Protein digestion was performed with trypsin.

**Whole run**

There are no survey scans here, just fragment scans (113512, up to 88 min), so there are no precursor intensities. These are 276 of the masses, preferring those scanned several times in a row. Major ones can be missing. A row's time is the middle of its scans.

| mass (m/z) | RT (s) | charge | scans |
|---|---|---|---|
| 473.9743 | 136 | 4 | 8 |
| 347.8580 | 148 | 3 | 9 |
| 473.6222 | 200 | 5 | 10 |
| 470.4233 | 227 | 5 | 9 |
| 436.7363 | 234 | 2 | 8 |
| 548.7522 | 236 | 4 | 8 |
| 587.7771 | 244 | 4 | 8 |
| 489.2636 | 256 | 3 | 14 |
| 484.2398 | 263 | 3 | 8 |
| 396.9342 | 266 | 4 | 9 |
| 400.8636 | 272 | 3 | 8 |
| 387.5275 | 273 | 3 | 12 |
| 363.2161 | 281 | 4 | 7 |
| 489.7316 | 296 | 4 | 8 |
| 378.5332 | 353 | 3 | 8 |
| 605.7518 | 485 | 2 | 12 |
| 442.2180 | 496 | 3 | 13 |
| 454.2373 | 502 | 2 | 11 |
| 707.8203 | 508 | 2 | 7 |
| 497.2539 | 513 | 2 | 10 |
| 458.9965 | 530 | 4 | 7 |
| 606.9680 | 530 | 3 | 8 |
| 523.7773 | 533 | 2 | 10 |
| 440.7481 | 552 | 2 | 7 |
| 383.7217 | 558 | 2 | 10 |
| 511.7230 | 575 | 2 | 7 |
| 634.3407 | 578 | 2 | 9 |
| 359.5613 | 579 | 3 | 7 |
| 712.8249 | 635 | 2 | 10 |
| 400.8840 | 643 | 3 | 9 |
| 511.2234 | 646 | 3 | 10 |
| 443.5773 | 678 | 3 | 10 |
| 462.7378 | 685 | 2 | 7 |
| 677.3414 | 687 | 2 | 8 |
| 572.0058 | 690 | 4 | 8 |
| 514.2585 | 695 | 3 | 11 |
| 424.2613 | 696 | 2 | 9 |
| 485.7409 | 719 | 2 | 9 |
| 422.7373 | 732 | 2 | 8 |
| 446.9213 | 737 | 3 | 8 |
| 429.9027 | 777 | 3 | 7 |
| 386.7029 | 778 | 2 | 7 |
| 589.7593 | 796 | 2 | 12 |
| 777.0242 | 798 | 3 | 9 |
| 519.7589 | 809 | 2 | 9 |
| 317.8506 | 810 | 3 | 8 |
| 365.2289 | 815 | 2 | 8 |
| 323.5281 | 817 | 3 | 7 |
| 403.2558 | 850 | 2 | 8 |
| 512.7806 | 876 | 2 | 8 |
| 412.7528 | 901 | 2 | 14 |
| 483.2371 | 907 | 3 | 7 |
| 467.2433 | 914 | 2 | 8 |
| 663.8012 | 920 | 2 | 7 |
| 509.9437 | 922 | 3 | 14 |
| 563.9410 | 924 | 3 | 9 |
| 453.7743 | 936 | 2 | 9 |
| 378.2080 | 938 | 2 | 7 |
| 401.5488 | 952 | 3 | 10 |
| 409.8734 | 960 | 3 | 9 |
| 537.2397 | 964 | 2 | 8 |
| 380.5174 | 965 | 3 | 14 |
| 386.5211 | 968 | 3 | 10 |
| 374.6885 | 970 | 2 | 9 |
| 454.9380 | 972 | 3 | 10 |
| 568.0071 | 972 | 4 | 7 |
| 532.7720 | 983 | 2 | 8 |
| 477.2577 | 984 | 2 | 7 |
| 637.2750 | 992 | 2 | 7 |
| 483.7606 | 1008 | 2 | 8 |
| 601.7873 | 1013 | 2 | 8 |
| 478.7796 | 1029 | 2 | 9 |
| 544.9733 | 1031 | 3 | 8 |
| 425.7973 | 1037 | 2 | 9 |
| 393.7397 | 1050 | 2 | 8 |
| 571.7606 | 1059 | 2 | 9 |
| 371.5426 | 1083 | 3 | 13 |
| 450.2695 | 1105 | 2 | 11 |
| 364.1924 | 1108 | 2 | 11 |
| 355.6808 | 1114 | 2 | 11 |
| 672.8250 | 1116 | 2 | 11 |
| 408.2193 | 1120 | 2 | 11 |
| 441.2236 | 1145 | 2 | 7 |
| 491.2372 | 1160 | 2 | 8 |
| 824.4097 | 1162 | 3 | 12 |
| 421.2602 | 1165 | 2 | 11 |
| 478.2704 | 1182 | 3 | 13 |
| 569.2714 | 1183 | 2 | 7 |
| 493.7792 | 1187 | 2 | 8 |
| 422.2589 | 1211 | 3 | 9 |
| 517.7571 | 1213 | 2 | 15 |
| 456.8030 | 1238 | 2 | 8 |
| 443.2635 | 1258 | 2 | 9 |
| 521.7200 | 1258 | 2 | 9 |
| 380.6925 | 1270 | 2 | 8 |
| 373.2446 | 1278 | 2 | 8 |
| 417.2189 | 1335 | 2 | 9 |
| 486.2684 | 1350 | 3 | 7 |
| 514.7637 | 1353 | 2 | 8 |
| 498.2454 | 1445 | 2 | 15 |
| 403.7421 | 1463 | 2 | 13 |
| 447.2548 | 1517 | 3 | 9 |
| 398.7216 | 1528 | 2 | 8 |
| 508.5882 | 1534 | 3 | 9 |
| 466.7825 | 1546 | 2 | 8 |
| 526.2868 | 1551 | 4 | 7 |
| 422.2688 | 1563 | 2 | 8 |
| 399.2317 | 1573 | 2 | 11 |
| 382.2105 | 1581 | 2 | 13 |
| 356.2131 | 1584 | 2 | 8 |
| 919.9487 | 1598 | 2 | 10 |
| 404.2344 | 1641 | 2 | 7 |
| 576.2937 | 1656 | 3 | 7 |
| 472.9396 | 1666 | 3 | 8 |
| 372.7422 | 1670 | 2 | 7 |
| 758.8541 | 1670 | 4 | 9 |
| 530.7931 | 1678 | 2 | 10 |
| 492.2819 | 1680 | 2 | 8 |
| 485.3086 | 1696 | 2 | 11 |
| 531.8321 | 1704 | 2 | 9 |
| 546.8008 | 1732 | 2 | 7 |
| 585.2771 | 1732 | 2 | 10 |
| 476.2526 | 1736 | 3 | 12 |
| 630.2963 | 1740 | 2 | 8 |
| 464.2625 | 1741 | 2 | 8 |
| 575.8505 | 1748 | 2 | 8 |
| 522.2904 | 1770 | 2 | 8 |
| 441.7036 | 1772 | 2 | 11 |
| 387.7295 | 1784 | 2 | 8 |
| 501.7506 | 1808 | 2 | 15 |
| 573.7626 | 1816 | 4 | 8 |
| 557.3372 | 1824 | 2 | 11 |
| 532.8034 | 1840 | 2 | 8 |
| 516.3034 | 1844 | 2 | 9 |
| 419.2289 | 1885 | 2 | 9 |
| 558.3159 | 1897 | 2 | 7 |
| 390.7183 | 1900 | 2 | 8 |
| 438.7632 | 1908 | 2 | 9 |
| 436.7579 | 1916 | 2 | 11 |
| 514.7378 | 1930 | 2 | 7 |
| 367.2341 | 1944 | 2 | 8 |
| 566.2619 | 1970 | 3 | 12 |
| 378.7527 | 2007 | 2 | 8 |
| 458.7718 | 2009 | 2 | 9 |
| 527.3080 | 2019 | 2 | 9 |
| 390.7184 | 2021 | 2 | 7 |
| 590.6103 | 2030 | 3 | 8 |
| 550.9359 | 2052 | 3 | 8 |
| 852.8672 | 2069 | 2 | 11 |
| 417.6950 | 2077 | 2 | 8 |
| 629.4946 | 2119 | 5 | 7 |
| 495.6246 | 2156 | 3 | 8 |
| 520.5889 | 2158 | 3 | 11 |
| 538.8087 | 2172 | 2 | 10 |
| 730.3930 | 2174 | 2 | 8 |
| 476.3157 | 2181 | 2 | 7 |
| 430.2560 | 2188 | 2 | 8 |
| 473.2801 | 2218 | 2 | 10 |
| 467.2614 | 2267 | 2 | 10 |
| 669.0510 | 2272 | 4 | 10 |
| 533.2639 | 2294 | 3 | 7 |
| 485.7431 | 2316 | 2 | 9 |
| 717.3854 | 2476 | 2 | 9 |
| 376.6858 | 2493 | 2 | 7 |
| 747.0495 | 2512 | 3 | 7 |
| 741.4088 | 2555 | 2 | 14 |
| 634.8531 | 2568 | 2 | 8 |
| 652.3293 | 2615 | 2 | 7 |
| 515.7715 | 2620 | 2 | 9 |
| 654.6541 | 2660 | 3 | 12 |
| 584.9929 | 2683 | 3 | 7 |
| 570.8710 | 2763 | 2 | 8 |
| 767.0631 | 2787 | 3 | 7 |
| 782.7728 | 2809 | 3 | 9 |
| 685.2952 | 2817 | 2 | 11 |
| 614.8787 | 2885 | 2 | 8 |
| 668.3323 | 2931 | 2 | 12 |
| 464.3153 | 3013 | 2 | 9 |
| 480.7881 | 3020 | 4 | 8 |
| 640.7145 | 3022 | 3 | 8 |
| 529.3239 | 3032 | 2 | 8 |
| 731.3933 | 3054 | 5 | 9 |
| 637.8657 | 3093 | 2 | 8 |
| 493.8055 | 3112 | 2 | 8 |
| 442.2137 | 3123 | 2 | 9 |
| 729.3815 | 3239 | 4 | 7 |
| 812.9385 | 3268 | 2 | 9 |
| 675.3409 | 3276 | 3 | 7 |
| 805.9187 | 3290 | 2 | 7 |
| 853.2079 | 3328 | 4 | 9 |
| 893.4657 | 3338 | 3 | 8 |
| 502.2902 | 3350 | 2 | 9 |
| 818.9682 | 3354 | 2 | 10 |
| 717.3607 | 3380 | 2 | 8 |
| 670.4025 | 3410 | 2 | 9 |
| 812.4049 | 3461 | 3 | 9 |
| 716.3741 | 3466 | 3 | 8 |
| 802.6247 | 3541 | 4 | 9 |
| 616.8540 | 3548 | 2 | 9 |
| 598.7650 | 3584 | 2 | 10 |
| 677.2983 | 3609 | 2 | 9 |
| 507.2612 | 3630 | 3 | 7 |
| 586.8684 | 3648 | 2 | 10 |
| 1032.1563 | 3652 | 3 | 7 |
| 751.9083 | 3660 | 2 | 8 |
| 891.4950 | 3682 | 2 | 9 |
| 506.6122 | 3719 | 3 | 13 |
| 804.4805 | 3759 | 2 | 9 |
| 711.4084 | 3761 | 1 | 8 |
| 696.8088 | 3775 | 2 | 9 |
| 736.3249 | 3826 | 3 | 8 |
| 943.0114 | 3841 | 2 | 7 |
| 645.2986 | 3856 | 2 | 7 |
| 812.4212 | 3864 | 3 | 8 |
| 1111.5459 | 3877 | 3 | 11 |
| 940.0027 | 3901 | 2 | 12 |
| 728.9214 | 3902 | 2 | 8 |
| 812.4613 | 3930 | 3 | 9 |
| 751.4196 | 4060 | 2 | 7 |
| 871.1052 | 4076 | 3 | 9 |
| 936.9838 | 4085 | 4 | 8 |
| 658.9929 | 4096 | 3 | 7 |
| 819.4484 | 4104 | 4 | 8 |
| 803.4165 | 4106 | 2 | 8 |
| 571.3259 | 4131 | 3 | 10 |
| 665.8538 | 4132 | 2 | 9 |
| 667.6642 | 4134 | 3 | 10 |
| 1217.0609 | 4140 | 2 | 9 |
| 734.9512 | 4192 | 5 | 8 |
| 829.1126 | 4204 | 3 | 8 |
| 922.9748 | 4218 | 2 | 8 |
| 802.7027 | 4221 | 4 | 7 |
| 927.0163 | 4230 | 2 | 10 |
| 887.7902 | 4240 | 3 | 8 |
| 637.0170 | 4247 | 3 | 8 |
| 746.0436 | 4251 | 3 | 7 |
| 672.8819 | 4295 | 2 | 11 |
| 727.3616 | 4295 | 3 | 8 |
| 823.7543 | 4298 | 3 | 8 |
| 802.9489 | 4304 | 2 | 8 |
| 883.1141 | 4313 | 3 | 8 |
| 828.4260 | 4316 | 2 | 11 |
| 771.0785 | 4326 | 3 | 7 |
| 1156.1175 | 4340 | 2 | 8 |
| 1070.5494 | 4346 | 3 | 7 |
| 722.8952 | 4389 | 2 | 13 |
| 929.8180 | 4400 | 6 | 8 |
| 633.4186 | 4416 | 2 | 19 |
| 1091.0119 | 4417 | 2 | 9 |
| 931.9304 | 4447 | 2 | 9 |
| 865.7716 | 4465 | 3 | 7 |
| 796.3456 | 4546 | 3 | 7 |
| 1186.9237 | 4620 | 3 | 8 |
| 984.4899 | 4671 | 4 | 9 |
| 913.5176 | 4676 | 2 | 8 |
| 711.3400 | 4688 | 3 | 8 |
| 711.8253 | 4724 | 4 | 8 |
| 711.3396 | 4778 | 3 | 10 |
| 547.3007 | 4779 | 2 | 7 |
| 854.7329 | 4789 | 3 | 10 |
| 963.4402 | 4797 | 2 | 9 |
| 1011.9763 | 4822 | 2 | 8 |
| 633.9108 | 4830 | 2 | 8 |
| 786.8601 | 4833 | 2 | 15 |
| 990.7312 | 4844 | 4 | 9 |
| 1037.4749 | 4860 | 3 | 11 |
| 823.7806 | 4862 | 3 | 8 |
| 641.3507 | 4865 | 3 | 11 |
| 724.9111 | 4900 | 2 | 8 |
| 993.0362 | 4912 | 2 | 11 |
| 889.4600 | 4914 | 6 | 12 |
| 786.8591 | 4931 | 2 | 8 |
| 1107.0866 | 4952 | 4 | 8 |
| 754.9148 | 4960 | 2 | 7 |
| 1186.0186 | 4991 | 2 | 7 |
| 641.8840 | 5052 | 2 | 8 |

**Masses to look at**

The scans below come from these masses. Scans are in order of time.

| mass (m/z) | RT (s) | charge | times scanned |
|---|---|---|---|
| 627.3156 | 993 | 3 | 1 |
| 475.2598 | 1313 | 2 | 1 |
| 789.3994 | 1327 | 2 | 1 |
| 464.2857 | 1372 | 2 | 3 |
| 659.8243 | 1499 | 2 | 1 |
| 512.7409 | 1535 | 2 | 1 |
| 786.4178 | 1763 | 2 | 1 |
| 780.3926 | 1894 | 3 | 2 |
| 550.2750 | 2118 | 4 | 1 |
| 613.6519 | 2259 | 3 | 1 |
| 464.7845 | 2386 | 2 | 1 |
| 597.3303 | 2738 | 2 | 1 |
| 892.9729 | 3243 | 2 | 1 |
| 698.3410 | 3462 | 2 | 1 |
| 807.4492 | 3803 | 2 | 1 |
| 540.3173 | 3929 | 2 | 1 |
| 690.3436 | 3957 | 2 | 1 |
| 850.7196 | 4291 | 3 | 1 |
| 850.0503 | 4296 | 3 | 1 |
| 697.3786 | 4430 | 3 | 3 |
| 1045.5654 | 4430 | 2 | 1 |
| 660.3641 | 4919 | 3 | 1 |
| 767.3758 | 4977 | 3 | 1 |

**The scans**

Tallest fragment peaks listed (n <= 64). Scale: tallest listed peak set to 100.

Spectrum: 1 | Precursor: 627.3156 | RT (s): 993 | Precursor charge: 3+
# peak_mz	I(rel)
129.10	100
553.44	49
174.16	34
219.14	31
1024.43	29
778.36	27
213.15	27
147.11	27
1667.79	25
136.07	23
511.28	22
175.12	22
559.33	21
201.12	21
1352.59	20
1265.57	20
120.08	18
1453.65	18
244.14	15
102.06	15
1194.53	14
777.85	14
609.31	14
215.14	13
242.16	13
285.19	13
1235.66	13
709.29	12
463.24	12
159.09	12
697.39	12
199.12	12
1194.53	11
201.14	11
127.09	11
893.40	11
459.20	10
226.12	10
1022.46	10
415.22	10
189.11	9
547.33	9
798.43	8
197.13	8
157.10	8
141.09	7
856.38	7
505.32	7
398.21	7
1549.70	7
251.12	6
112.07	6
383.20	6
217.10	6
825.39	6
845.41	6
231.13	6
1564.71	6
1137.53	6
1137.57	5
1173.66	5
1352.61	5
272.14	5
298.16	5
Annotated peaks: 1024.43: y8, 778.36: y6, 1667.79: y15, 175.12: y1, 1265.57: y11, 1453.65: y13, 102.06: imm E, 1194.53: y10, 777.85: y14++, 825.39: y15-H2O++, 1352.61: y12
Plausible peptides:
1. VILTTSAGIMDHEEAHR (very high, 99%)

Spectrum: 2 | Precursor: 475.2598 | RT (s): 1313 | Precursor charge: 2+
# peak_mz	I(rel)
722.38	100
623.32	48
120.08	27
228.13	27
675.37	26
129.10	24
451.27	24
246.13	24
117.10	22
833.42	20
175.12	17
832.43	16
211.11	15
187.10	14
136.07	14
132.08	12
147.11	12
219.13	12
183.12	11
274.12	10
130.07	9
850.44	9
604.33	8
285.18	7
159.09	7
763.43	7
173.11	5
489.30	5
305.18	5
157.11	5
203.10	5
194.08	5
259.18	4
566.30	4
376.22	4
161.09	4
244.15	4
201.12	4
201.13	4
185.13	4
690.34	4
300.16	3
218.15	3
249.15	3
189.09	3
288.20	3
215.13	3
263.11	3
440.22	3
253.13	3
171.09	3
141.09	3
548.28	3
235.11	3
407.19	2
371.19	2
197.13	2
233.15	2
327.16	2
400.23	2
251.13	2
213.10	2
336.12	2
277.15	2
Annotated peaks: 722.38: y6, 623.32: y5, 228.13: b2, 451.27: y3, 833.42: y7-NH3, 175.12: y1, 832.43: y7-H2O, 211.11: b2-NH3, 136.07: imm Y, 850.44: y7, 157.11: y1-H2O, 566.30: y4, 288.20: y2, 548.28: y4-H2O, 336.12: internal GDY, 277.15: internal YL
Plausible peptides:
1. VQVGDYLR (very high, 99%)
Further peaks fit a co-eluting peptide: SWADIASAK (2+, m/z 474.74): 218.15: y2, 274.12: b2, 305.18: y3, 376.22: y4, 489.30: y5, 604.33: y6, 675.37: y7

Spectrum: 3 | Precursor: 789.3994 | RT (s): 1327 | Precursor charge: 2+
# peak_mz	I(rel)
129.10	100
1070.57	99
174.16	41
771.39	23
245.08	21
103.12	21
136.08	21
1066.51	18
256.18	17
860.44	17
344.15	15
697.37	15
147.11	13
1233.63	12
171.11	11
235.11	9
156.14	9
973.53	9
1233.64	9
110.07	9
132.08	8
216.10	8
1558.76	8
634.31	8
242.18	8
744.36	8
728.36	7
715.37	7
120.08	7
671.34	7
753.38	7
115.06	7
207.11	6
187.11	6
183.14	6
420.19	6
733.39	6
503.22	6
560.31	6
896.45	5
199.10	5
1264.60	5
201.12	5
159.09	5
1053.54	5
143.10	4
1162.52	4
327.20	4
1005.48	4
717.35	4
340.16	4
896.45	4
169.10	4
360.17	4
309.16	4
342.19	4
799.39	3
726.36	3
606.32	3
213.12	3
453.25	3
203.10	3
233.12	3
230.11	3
Annotated peaks: 1070.57: y9, 245.08: b2, 136.08: imm Y, 860.44: y7, 344.15: b3, 697.37: y6, 973.53: y8, 1233.64: y10, 110.07: imm H, 715.37: y12-H2O++, 560.31: y5, 1053.54: y9-NH3, 717.35: b6
Plausible peptides:
1. EDVYPLYHNASLR isolated at M+1 (high, 90%)

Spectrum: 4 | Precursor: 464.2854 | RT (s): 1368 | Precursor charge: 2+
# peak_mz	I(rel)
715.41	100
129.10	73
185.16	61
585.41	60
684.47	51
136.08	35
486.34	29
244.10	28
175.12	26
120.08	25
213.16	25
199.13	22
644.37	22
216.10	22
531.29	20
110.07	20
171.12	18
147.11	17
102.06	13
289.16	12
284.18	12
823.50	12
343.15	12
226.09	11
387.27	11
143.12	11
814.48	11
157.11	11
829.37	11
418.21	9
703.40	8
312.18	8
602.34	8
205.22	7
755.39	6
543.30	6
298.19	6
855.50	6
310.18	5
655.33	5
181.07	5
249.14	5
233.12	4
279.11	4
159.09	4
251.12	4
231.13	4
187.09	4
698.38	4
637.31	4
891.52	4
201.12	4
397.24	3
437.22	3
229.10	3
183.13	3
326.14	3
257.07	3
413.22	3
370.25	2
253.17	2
Annotated peaks: 715.41: y6, 175.12: y1, 213.16: b2, 644.37: y5, 531.29: y4, 102.06: imm E, 289.16: y2, 814.48: y7, 157.11: y1-H2O, 418.21: y3, 698.38: y6-NH3
Plausible peptides:
1. LVALIENR (very high, 99%)

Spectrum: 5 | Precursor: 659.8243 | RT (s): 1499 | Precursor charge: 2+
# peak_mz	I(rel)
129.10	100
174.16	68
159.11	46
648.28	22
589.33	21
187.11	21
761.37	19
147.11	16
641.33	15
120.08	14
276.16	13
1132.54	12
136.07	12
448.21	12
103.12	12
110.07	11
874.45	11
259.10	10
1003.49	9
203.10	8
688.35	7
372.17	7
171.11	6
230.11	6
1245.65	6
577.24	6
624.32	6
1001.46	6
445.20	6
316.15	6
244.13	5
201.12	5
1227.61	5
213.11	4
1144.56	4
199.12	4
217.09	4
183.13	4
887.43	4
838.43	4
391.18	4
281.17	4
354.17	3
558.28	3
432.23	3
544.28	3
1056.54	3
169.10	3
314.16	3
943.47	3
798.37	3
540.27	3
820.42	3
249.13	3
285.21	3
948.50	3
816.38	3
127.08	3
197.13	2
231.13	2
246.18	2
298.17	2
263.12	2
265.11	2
Annotated peaks: 129.10: y1-H2O, 159.11: a2, 648.28: y6, 187.11: b2, 761.37: y7, 276.16: y2, 1132.54: y10, 448.21: y4, 874.45: y8, 1003.49: y9, 372.17: internal EEL, 577.24: y5, 316.15: b3, 391.18: y3, 354.17: internal EEL-H2O, 558.28: b5, 169.10: b2-H2O, 540.27: b5-H2O
Plausible peptides:
1. SVEELIAEGN[+0.9840]EK (very high, 99%)

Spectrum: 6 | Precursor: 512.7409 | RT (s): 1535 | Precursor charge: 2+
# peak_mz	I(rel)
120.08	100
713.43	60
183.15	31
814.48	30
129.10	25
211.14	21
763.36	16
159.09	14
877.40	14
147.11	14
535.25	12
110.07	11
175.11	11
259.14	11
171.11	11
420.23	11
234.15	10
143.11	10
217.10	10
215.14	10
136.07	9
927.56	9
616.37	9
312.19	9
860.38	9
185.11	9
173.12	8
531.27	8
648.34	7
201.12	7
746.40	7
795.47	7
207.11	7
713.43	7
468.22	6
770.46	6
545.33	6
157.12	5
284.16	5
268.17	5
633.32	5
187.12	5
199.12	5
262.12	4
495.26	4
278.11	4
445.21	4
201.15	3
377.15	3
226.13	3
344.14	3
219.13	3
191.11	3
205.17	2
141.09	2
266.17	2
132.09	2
Annotated peaks: 120.08: imm F, 763.36: y6, 159.09: imm W, 877.40: y7, 535.25: y4, 420.23: y3, 234.15: y2, 860.38: y7-NH3, 648.34: y5, 262.12: b2, 377.15: b3, 344.14: internal DLD
Plausible peptides:
1. FNDLDWSK (very high, 99%)

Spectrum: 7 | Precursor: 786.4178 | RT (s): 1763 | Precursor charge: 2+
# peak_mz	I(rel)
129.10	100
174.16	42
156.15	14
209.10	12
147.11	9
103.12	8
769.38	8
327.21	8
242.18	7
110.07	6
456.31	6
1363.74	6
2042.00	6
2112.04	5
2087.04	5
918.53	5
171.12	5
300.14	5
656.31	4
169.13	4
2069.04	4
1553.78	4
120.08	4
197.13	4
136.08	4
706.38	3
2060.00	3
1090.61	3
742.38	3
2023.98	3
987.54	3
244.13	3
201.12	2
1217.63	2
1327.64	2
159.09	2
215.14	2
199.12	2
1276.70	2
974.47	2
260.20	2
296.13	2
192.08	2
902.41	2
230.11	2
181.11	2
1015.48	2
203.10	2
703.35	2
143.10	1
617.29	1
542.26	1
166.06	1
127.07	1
Annotated peaks: 129.10: y1-H2O, 209.10: b2, 110.07: imm H, 456.31: y4, 1363.74: y13, 136.08: imm Y, 1090.61: y10, 1276.70: y12, 260.20: y2, 296.13: b3, 902.41: b9, 181.11: a2, 1015.48: b10
Plausible peptides:
1. AHSSVADAYLTPVIK (moderate, 75%)

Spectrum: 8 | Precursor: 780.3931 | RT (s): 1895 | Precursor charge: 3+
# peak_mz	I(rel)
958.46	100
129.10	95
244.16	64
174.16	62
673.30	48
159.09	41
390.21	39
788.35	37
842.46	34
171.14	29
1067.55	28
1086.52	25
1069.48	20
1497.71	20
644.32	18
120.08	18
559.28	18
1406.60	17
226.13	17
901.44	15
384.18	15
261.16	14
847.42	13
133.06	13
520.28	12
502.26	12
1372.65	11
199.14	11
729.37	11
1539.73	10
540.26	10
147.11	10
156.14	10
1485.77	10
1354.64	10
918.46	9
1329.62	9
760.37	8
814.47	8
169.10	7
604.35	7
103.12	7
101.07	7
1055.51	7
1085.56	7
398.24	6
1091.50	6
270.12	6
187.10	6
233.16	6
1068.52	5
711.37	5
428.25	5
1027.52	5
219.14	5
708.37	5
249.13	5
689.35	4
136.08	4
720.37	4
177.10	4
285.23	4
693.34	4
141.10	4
Annotated peaks: 958.46: y9, 159.09: imm W, 788.35: y7, 842.46: b8, 1086.52: y10, 1069.48: y10-NH3, 1497.71: y14, 559.28: y5, 901.44: y8, 502.26: y4, 199.14: b2, 729.37: b7, 540.26: internal PAGWQ, 1329.62: y12, 814.47: a8, 101.07: imm Q, 1068.52: y10-H2O, 711.37: b7-H2O, 428.25: internal KEGI
Plausible peptides:
1. VVTDKEGIPAGWQGLDNGPETR (very high, 99%)

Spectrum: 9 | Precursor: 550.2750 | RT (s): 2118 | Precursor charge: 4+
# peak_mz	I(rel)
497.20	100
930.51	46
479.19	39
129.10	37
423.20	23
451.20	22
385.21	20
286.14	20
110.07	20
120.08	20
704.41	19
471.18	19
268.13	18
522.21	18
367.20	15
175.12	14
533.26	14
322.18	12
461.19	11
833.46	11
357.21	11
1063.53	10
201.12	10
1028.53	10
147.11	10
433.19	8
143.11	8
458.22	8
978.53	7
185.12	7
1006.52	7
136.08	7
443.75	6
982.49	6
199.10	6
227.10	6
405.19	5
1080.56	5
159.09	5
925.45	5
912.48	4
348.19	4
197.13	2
Annotated peaks: none
Plausible peptides: no reliable match

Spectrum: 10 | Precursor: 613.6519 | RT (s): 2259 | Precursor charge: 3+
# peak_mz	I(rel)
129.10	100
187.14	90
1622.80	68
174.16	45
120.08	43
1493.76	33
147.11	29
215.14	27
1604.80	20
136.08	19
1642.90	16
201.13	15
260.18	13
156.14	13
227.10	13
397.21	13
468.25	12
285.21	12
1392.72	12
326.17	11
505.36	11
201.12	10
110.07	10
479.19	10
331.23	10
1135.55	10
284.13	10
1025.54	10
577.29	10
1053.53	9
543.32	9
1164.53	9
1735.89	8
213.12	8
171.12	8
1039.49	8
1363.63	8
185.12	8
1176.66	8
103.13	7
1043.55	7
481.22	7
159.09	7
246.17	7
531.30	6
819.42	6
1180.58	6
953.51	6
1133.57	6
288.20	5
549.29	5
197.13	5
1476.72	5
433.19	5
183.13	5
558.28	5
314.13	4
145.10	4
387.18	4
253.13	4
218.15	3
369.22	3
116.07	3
Annotated peaks: 129.10: y1-H2O, 187.14: a2, 1622.80: y14, 120.08: imm F, 1493.76: y13, 147.11: y1, 215.14: b2, 1604.80: y14-H2O, 1392.72: y12, 326.17: b3-H2O, 331.23: y3, 1735.89: y15, 531.30: y9++, 197.13: b2-H2O
Plausible peptides:
1. TLETSEDRDLFAQALK isolated at M+2 (moderate, 80%)

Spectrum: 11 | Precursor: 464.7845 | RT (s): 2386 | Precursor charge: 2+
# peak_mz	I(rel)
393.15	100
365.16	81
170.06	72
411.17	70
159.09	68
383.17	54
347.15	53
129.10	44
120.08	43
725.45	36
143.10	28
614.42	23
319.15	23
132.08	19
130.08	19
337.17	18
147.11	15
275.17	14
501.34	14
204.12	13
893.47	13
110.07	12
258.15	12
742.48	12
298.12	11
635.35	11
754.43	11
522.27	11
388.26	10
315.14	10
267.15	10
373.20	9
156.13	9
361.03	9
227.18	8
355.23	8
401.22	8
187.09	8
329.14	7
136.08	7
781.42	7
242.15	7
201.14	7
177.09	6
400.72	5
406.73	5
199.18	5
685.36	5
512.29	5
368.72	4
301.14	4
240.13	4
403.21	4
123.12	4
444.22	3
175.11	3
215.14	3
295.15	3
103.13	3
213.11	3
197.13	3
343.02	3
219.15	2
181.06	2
Annotated peaks: 159.09: imm W, 129.10: y1-H2O, 725.45: y6-NH3, 614.42: y5, 147.11: y1, 275.17: y2, 501.34: y4, 258.15: y2-NH3, 742.48: y6, 298.12: b2-NH3, 388.26: y3, 315.14: b2, 355.23: internal QIL
Plausible peptides:
1. WQILLQK (very high, 99%)

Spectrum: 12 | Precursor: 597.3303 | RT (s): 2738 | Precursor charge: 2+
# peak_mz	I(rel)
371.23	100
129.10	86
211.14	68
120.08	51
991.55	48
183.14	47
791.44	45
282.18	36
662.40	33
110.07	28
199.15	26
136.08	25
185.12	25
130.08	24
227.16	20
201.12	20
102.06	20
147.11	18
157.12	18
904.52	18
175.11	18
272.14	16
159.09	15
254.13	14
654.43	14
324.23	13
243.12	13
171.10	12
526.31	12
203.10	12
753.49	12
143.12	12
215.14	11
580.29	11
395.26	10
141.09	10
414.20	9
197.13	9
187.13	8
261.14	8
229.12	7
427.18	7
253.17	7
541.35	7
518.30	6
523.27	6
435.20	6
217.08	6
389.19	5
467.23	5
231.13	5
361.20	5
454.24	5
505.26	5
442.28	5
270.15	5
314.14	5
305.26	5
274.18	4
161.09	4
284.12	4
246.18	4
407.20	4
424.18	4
Annotated peaks: 120.08: imm F, 991.55: y8, 791.44: y6, 662.40: y5, 102.06: imm E, 904.52: y7, 175.11: a2, 203.10: b2
Plausible peptides:
1. TTSLEFINIR (high, 90%)

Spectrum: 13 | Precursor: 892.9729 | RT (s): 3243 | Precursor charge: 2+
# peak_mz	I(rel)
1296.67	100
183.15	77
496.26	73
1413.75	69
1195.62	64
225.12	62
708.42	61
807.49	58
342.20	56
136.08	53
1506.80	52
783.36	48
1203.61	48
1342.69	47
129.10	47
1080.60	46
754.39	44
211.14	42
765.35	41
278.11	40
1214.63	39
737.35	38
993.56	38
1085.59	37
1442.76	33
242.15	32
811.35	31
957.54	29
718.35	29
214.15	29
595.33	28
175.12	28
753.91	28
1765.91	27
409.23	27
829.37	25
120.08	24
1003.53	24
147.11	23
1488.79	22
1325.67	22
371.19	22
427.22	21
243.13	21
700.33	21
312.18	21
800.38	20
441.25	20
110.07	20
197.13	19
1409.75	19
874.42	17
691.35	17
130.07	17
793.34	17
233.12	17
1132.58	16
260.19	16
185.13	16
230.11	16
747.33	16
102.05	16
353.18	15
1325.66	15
Annotated peaks: 1413.75: y13, 1195.62: b11, 225.12: b2-NH3, 1203.61: y11, 242.15: b2, 1003.53: y9, 371.19: b3, 1132.58: y10, 102.05: imm E, 353.18: b3-H2O
Plausible peptides:
1. QLEPIAETALEVDDLK isolated at M+1 (moderate, 75%)

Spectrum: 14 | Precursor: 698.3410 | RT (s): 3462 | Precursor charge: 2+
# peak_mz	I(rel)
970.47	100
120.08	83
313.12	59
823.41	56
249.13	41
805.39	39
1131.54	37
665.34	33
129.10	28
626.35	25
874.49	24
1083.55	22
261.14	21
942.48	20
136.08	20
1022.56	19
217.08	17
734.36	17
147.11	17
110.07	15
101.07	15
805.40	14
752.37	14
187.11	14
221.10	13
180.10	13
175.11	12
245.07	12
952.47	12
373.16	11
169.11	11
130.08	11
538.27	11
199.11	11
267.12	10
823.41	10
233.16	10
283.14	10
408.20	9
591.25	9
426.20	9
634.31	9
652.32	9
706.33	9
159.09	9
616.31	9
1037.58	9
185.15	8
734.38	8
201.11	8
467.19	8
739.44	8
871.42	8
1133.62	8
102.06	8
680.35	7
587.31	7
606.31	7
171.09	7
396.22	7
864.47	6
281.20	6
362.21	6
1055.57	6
Annotated peaks: 970.47: b11, 120.08: imm F, 313.12: y2, 823.41: b10, 249.13: y2-CH4SO, 805.39: b10-H2O, 665.34: b8, 1083.55: b12, 942.48: a11, 734.36: b9-H2O, 110.07: imm H, 752.37: b9, 187.11: internal VS, 952.47: b11-H2O, 408.20: y3-H2O, 426.20: y3, 467.19: b6, 362.21: y3-CH4SO
Plausible peptides:
1. ASHGGGVVSAFIM[+15.9949]F (high, 85%)

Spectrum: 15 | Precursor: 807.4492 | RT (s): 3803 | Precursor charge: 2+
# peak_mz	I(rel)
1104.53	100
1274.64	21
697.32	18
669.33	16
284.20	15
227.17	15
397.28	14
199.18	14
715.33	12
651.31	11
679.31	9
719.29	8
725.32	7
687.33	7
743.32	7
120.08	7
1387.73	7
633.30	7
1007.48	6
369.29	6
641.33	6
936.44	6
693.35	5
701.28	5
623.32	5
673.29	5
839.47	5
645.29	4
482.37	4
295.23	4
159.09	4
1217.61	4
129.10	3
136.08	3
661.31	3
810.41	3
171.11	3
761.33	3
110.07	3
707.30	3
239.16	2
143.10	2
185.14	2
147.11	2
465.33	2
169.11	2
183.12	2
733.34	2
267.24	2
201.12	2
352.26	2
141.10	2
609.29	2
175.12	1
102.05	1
Annotated peaks: 1104.53: y9, 1274.64: y11, 284.20: internal LIG, 227.17: b2, 397.28: b4, 199.18: a2, 120.08: imm F, 1387.73: y12, 1007.48: y8, 369.29: a4, 936.44: y7, 693.35: y5, 1217.61: y10, 102.05: imm E
Plausible peptides:
1. LLIGLPAQDELRFE (very high, 99%)

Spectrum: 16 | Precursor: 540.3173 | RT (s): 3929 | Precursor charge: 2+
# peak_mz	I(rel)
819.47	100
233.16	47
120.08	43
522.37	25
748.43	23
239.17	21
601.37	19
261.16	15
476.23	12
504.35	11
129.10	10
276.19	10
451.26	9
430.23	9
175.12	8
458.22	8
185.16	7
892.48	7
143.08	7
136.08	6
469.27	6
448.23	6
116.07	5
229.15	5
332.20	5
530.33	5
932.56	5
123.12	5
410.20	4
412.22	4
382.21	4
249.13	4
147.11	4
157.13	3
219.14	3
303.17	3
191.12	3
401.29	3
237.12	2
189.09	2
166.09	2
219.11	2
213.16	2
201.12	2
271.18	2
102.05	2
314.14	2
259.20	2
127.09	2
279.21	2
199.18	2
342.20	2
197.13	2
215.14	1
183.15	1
Annotated peaks: 819.47: y7, 233.16: a2, 120.08: imm F, 748.43: y6, 601.37: y5, 261.16: b2, 175.12: y1, 332.20: b3, 530.33: y4, 932.56: y8, 191.12: internal AF-CO, 401.29: y3, 219.11: internal AF, 271.18: y2-NH3, 102.05: imm E
Plausible peptides:
1. FIAFAELLR (very high, 99%)

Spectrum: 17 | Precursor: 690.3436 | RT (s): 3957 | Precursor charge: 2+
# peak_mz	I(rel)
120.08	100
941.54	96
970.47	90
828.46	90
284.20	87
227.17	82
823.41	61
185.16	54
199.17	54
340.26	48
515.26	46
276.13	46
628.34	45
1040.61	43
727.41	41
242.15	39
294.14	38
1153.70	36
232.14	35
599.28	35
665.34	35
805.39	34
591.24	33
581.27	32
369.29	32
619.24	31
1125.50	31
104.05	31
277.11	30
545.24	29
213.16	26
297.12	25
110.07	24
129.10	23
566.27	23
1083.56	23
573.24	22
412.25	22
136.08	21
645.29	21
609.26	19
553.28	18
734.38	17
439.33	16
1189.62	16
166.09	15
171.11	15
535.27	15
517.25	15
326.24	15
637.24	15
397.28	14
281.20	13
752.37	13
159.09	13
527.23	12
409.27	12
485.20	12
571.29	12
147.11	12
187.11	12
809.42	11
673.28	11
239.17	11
Relative to scan 14, the neutral mass is about 15.99 Da lighter. Shared peaks include scan 14's b8, b9, b10, b11 and b12.
Annotated peaks: 120.08: imm F, 970.47: b11, 823.41: b10, 665.34: b8, 805.39: b10-H2O, 104.05: imm M, 110.07: imm H, 566.27: b7, 1083.56: b12, 166.09: y1, 752.37: b9
Plausible peptides:
1. ASHGGGVVSAFIMF (very high, 99%)

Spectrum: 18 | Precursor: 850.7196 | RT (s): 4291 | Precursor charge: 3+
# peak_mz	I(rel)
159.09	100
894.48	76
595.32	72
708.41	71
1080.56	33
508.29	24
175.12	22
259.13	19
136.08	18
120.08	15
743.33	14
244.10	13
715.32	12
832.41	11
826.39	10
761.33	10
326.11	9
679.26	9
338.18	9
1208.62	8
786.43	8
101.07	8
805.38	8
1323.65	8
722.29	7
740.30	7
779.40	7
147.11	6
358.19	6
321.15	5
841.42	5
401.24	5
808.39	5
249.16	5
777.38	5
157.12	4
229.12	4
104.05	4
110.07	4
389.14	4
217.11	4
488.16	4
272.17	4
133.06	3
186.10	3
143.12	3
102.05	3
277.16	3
Annotated peaks: 159.09: imm W, 894.48: y7, 595.32: y5, 708.41: y6, 1080.56: y8, 508.29: y4, 175.12: y1, 136.08: imm Y, 338.18: y2, 1208.62: y9, 101.07: imm Q, 1323.65: y10, 321.15: y2-NH3, 249.16: internal YI-CO, 389.14: b3, 488.16: internal EDQD, 277.16: internal YI
Plausible peptides:
1. WSDSTYIEDQDQWWLSGIYR isolated at M+2 (very high, 98%)

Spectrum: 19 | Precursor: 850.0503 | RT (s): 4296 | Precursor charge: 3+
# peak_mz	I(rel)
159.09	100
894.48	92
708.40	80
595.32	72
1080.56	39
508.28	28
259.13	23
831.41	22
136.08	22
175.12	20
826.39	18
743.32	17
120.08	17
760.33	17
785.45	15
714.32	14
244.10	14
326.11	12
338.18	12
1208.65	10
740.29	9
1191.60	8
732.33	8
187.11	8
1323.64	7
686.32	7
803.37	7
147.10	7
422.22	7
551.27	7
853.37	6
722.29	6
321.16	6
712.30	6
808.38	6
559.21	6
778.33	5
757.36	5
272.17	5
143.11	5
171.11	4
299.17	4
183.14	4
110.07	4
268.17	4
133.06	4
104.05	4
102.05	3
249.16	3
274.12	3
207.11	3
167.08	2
Annotated peaks: 159.09: imm W, 894.48: y7, 708.40: y6, 595.32: y5, 1080.56: y8, 136.08: imm Y, 175.12: y1, 338.18: y2, 740.29: b6, 1191.60: y9-NH3, 853.37: b7, 722.29: b6-H2O, 321.16: y2-NH3, 559.21: b5-H2O, 171.11: internal GI, 274.12: b2
Plausible peptides:
1. WSDSTYIEDQDQWWLSGIYR (very high, 99%)

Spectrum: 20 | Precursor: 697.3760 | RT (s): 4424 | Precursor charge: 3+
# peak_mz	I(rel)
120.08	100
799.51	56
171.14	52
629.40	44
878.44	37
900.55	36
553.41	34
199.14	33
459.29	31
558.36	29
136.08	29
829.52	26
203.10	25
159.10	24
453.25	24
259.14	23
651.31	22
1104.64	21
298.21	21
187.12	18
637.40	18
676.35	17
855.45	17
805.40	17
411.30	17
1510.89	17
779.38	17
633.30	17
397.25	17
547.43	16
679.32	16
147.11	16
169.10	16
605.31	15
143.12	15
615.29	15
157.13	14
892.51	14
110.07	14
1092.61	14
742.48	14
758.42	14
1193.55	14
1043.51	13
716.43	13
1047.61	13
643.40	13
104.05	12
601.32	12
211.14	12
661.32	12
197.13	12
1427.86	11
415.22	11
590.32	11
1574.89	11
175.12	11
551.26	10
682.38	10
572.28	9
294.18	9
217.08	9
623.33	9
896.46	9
Annotated peaks: 120.08: imm F, 799.51: y9, 629.40: y7, 900.55: y10, 459.29: y5, 558.36: y6, 1104.64: y12, 855.45: b8, 147.11: y1, 742.48: y8, 1043.51: b10, 104.05: imm M, 415.22: b4, 572.28: internal PITEM
Plausible peptides:
1. VVDTPITEMGFTGLAVGAALK (very high, 99%)

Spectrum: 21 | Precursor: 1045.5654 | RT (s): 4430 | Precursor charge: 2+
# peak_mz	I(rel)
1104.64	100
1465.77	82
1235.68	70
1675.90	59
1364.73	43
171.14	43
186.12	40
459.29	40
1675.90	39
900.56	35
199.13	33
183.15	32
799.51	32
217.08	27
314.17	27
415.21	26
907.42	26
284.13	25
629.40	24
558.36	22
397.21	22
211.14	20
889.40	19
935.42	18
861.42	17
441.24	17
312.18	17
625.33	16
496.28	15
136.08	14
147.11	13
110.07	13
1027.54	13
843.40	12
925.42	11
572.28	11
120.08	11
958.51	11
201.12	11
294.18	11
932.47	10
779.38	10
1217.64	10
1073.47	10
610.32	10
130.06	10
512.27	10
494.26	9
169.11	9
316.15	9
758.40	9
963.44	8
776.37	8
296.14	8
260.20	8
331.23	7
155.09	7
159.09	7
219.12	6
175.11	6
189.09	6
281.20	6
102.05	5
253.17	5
The same neutral mass as scan 20, at another charge and at about the same time. Recurring here: that scan's b4, y1, y5, y6, y7, y9, y10 and y12.
Annotated peaks: 1104.64: y12, 1465.77: y15, 1235.68: y13, 1675.90: y17, 1364.73: y14, 459.29: y5, 900.56: y10, 799.51: y9, 217.08: internal DT, 314.17: b3, 415.21: b4, 629.40: y7, 558.36: y6, 397.21: b4-H2O, 211.14: internal PI, 147.11: y1, 572.28: internal PITEM, 512.27: b5, 494.26: b5-H2O, 316.15: internal VDT, 260.20: y2, 331.23: y3, 189.09: internal DT-CO, 102.05: imm E
Plausible peptides:
1. VVDTPITEMGFTGLAVGAALK (very high, 99%)

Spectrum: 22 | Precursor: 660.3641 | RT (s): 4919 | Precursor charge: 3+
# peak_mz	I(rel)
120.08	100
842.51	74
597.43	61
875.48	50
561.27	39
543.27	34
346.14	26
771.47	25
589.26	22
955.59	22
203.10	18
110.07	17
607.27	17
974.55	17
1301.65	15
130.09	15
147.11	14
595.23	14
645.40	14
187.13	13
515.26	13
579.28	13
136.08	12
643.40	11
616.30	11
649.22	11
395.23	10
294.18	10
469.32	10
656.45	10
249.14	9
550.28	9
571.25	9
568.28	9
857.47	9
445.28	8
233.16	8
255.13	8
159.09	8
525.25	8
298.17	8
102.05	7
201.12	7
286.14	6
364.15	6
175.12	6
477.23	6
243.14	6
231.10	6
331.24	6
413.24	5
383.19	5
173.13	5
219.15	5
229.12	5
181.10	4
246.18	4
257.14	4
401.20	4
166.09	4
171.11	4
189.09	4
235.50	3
Annotated peaks: 120.08: imm F, 875.48: y8, 203.10: b2, 974.55: y9, 130.09: y1-NH3, 147.11: y1, 645.40: y6, 857.47: b8, 445.28: y4, 298.17: b3-H2O, 102.05: imm E, 331.24: y3
Plausible peptides:
1. TTLEPTLTFVTESLNAIK isolated at M+1 (high, 90%)

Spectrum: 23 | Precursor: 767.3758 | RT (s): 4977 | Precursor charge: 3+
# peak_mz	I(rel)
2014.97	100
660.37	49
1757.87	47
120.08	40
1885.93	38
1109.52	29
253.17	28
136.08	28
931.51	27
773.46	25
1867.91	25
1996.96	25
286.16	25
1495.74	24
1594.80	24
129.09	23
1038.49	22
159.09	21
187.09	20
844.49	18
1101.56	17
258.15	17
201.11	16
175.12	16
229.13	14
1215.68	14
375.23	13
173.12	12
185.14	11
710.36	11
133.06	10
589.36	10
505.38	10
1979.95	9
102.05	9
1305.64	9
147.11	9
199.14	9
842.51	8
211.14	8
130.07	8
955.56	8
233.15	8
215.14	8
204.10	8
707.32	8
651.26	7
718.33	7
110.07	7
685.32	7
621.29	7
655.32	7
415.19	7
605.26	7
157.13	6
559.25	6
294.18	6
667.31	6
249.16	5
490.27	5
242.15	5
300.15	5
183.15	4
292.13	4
Annotated peaks: 2014.97: y18, 660.37: y6, 1757.87: y16, 1885.93: y17, 136.08: imm Y, 931.51: y9, 773.46: y7, 1867.91: y17-H2O, 1996.96: y18-H2O, 286.16: b2, 1495.74: y14, 1594.80: y15, 159.09: imm W, 844.49: y8, 175.12: y1, 375.23: y3, 415.19: b3, 490.27: y4, 242.15: internal LQ, 292.13: internal QY
Plausible peptides:
1. VWEQYVADDLQSALGLDSLR, carrying a sodium ion in place of a proton (+21.982 Da) at an undetermined site (high, 90%)

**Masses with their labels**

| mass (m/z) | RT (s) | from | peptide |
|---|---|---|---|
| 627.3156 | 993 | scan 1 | VILTTSAGIMDHEEAHR |
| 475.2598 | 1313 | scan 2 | VQVGDYLR |
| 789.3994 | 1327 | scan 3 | EDVYPLYHNASLR isolated at M+1 |
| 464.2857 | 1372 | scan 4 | LVALIENR |
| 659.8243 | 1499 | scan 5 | SVEELIAEGN[+0.9840]EK |
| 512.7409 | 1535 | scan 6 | FNDLDWSK |
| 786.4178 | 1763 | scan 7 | AHSSVADAYLTPVIK (uncertain) |
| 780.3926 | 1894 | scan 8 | VVTDKEGIPAGWQGLDNGPETR |
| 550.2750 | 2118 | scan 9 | unassigned |
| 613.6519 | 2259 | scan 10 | TLETSEDRDLFAQALK isolated at M+2 (uncertain) |
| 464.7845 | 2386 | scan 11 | WQILLQK |
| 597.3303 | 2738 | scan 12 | TTSLEFINIR |
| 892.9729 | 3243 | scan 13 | QLEPIAETALEVDDLK isolated at M+1 (uncertain) |
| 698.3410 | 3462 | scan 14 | ASHGGGVVSAFIM[+15.9949]F |
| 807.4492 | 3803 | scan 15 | LLIGLPAQDELRFE |
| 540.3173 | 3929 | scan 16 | FIAFAELLR |
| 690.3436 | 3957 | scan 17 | ASHGGGVVSAFIMF |
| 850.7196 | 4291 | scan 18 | WSDSTYIEDQDQWWLSGIYR isolated at M+2 |
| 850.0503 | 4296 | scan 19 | WSDSTYIEDQDQWWLSGIYR |
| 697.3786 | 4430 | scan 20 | VVDTPITEMGFTGLAVGAALK |
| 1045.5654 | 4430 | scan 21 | VVDTPITEMGFTGLAVGAALK |
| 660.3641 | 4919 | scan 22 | TTLEPTLTFVTESLNAIK isolated at M+1 |
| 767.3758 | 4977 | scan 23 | VWEQYVADDLQSALGLDSLR plus a sodium ion in place of a proton (+21.982 Da), site not determined |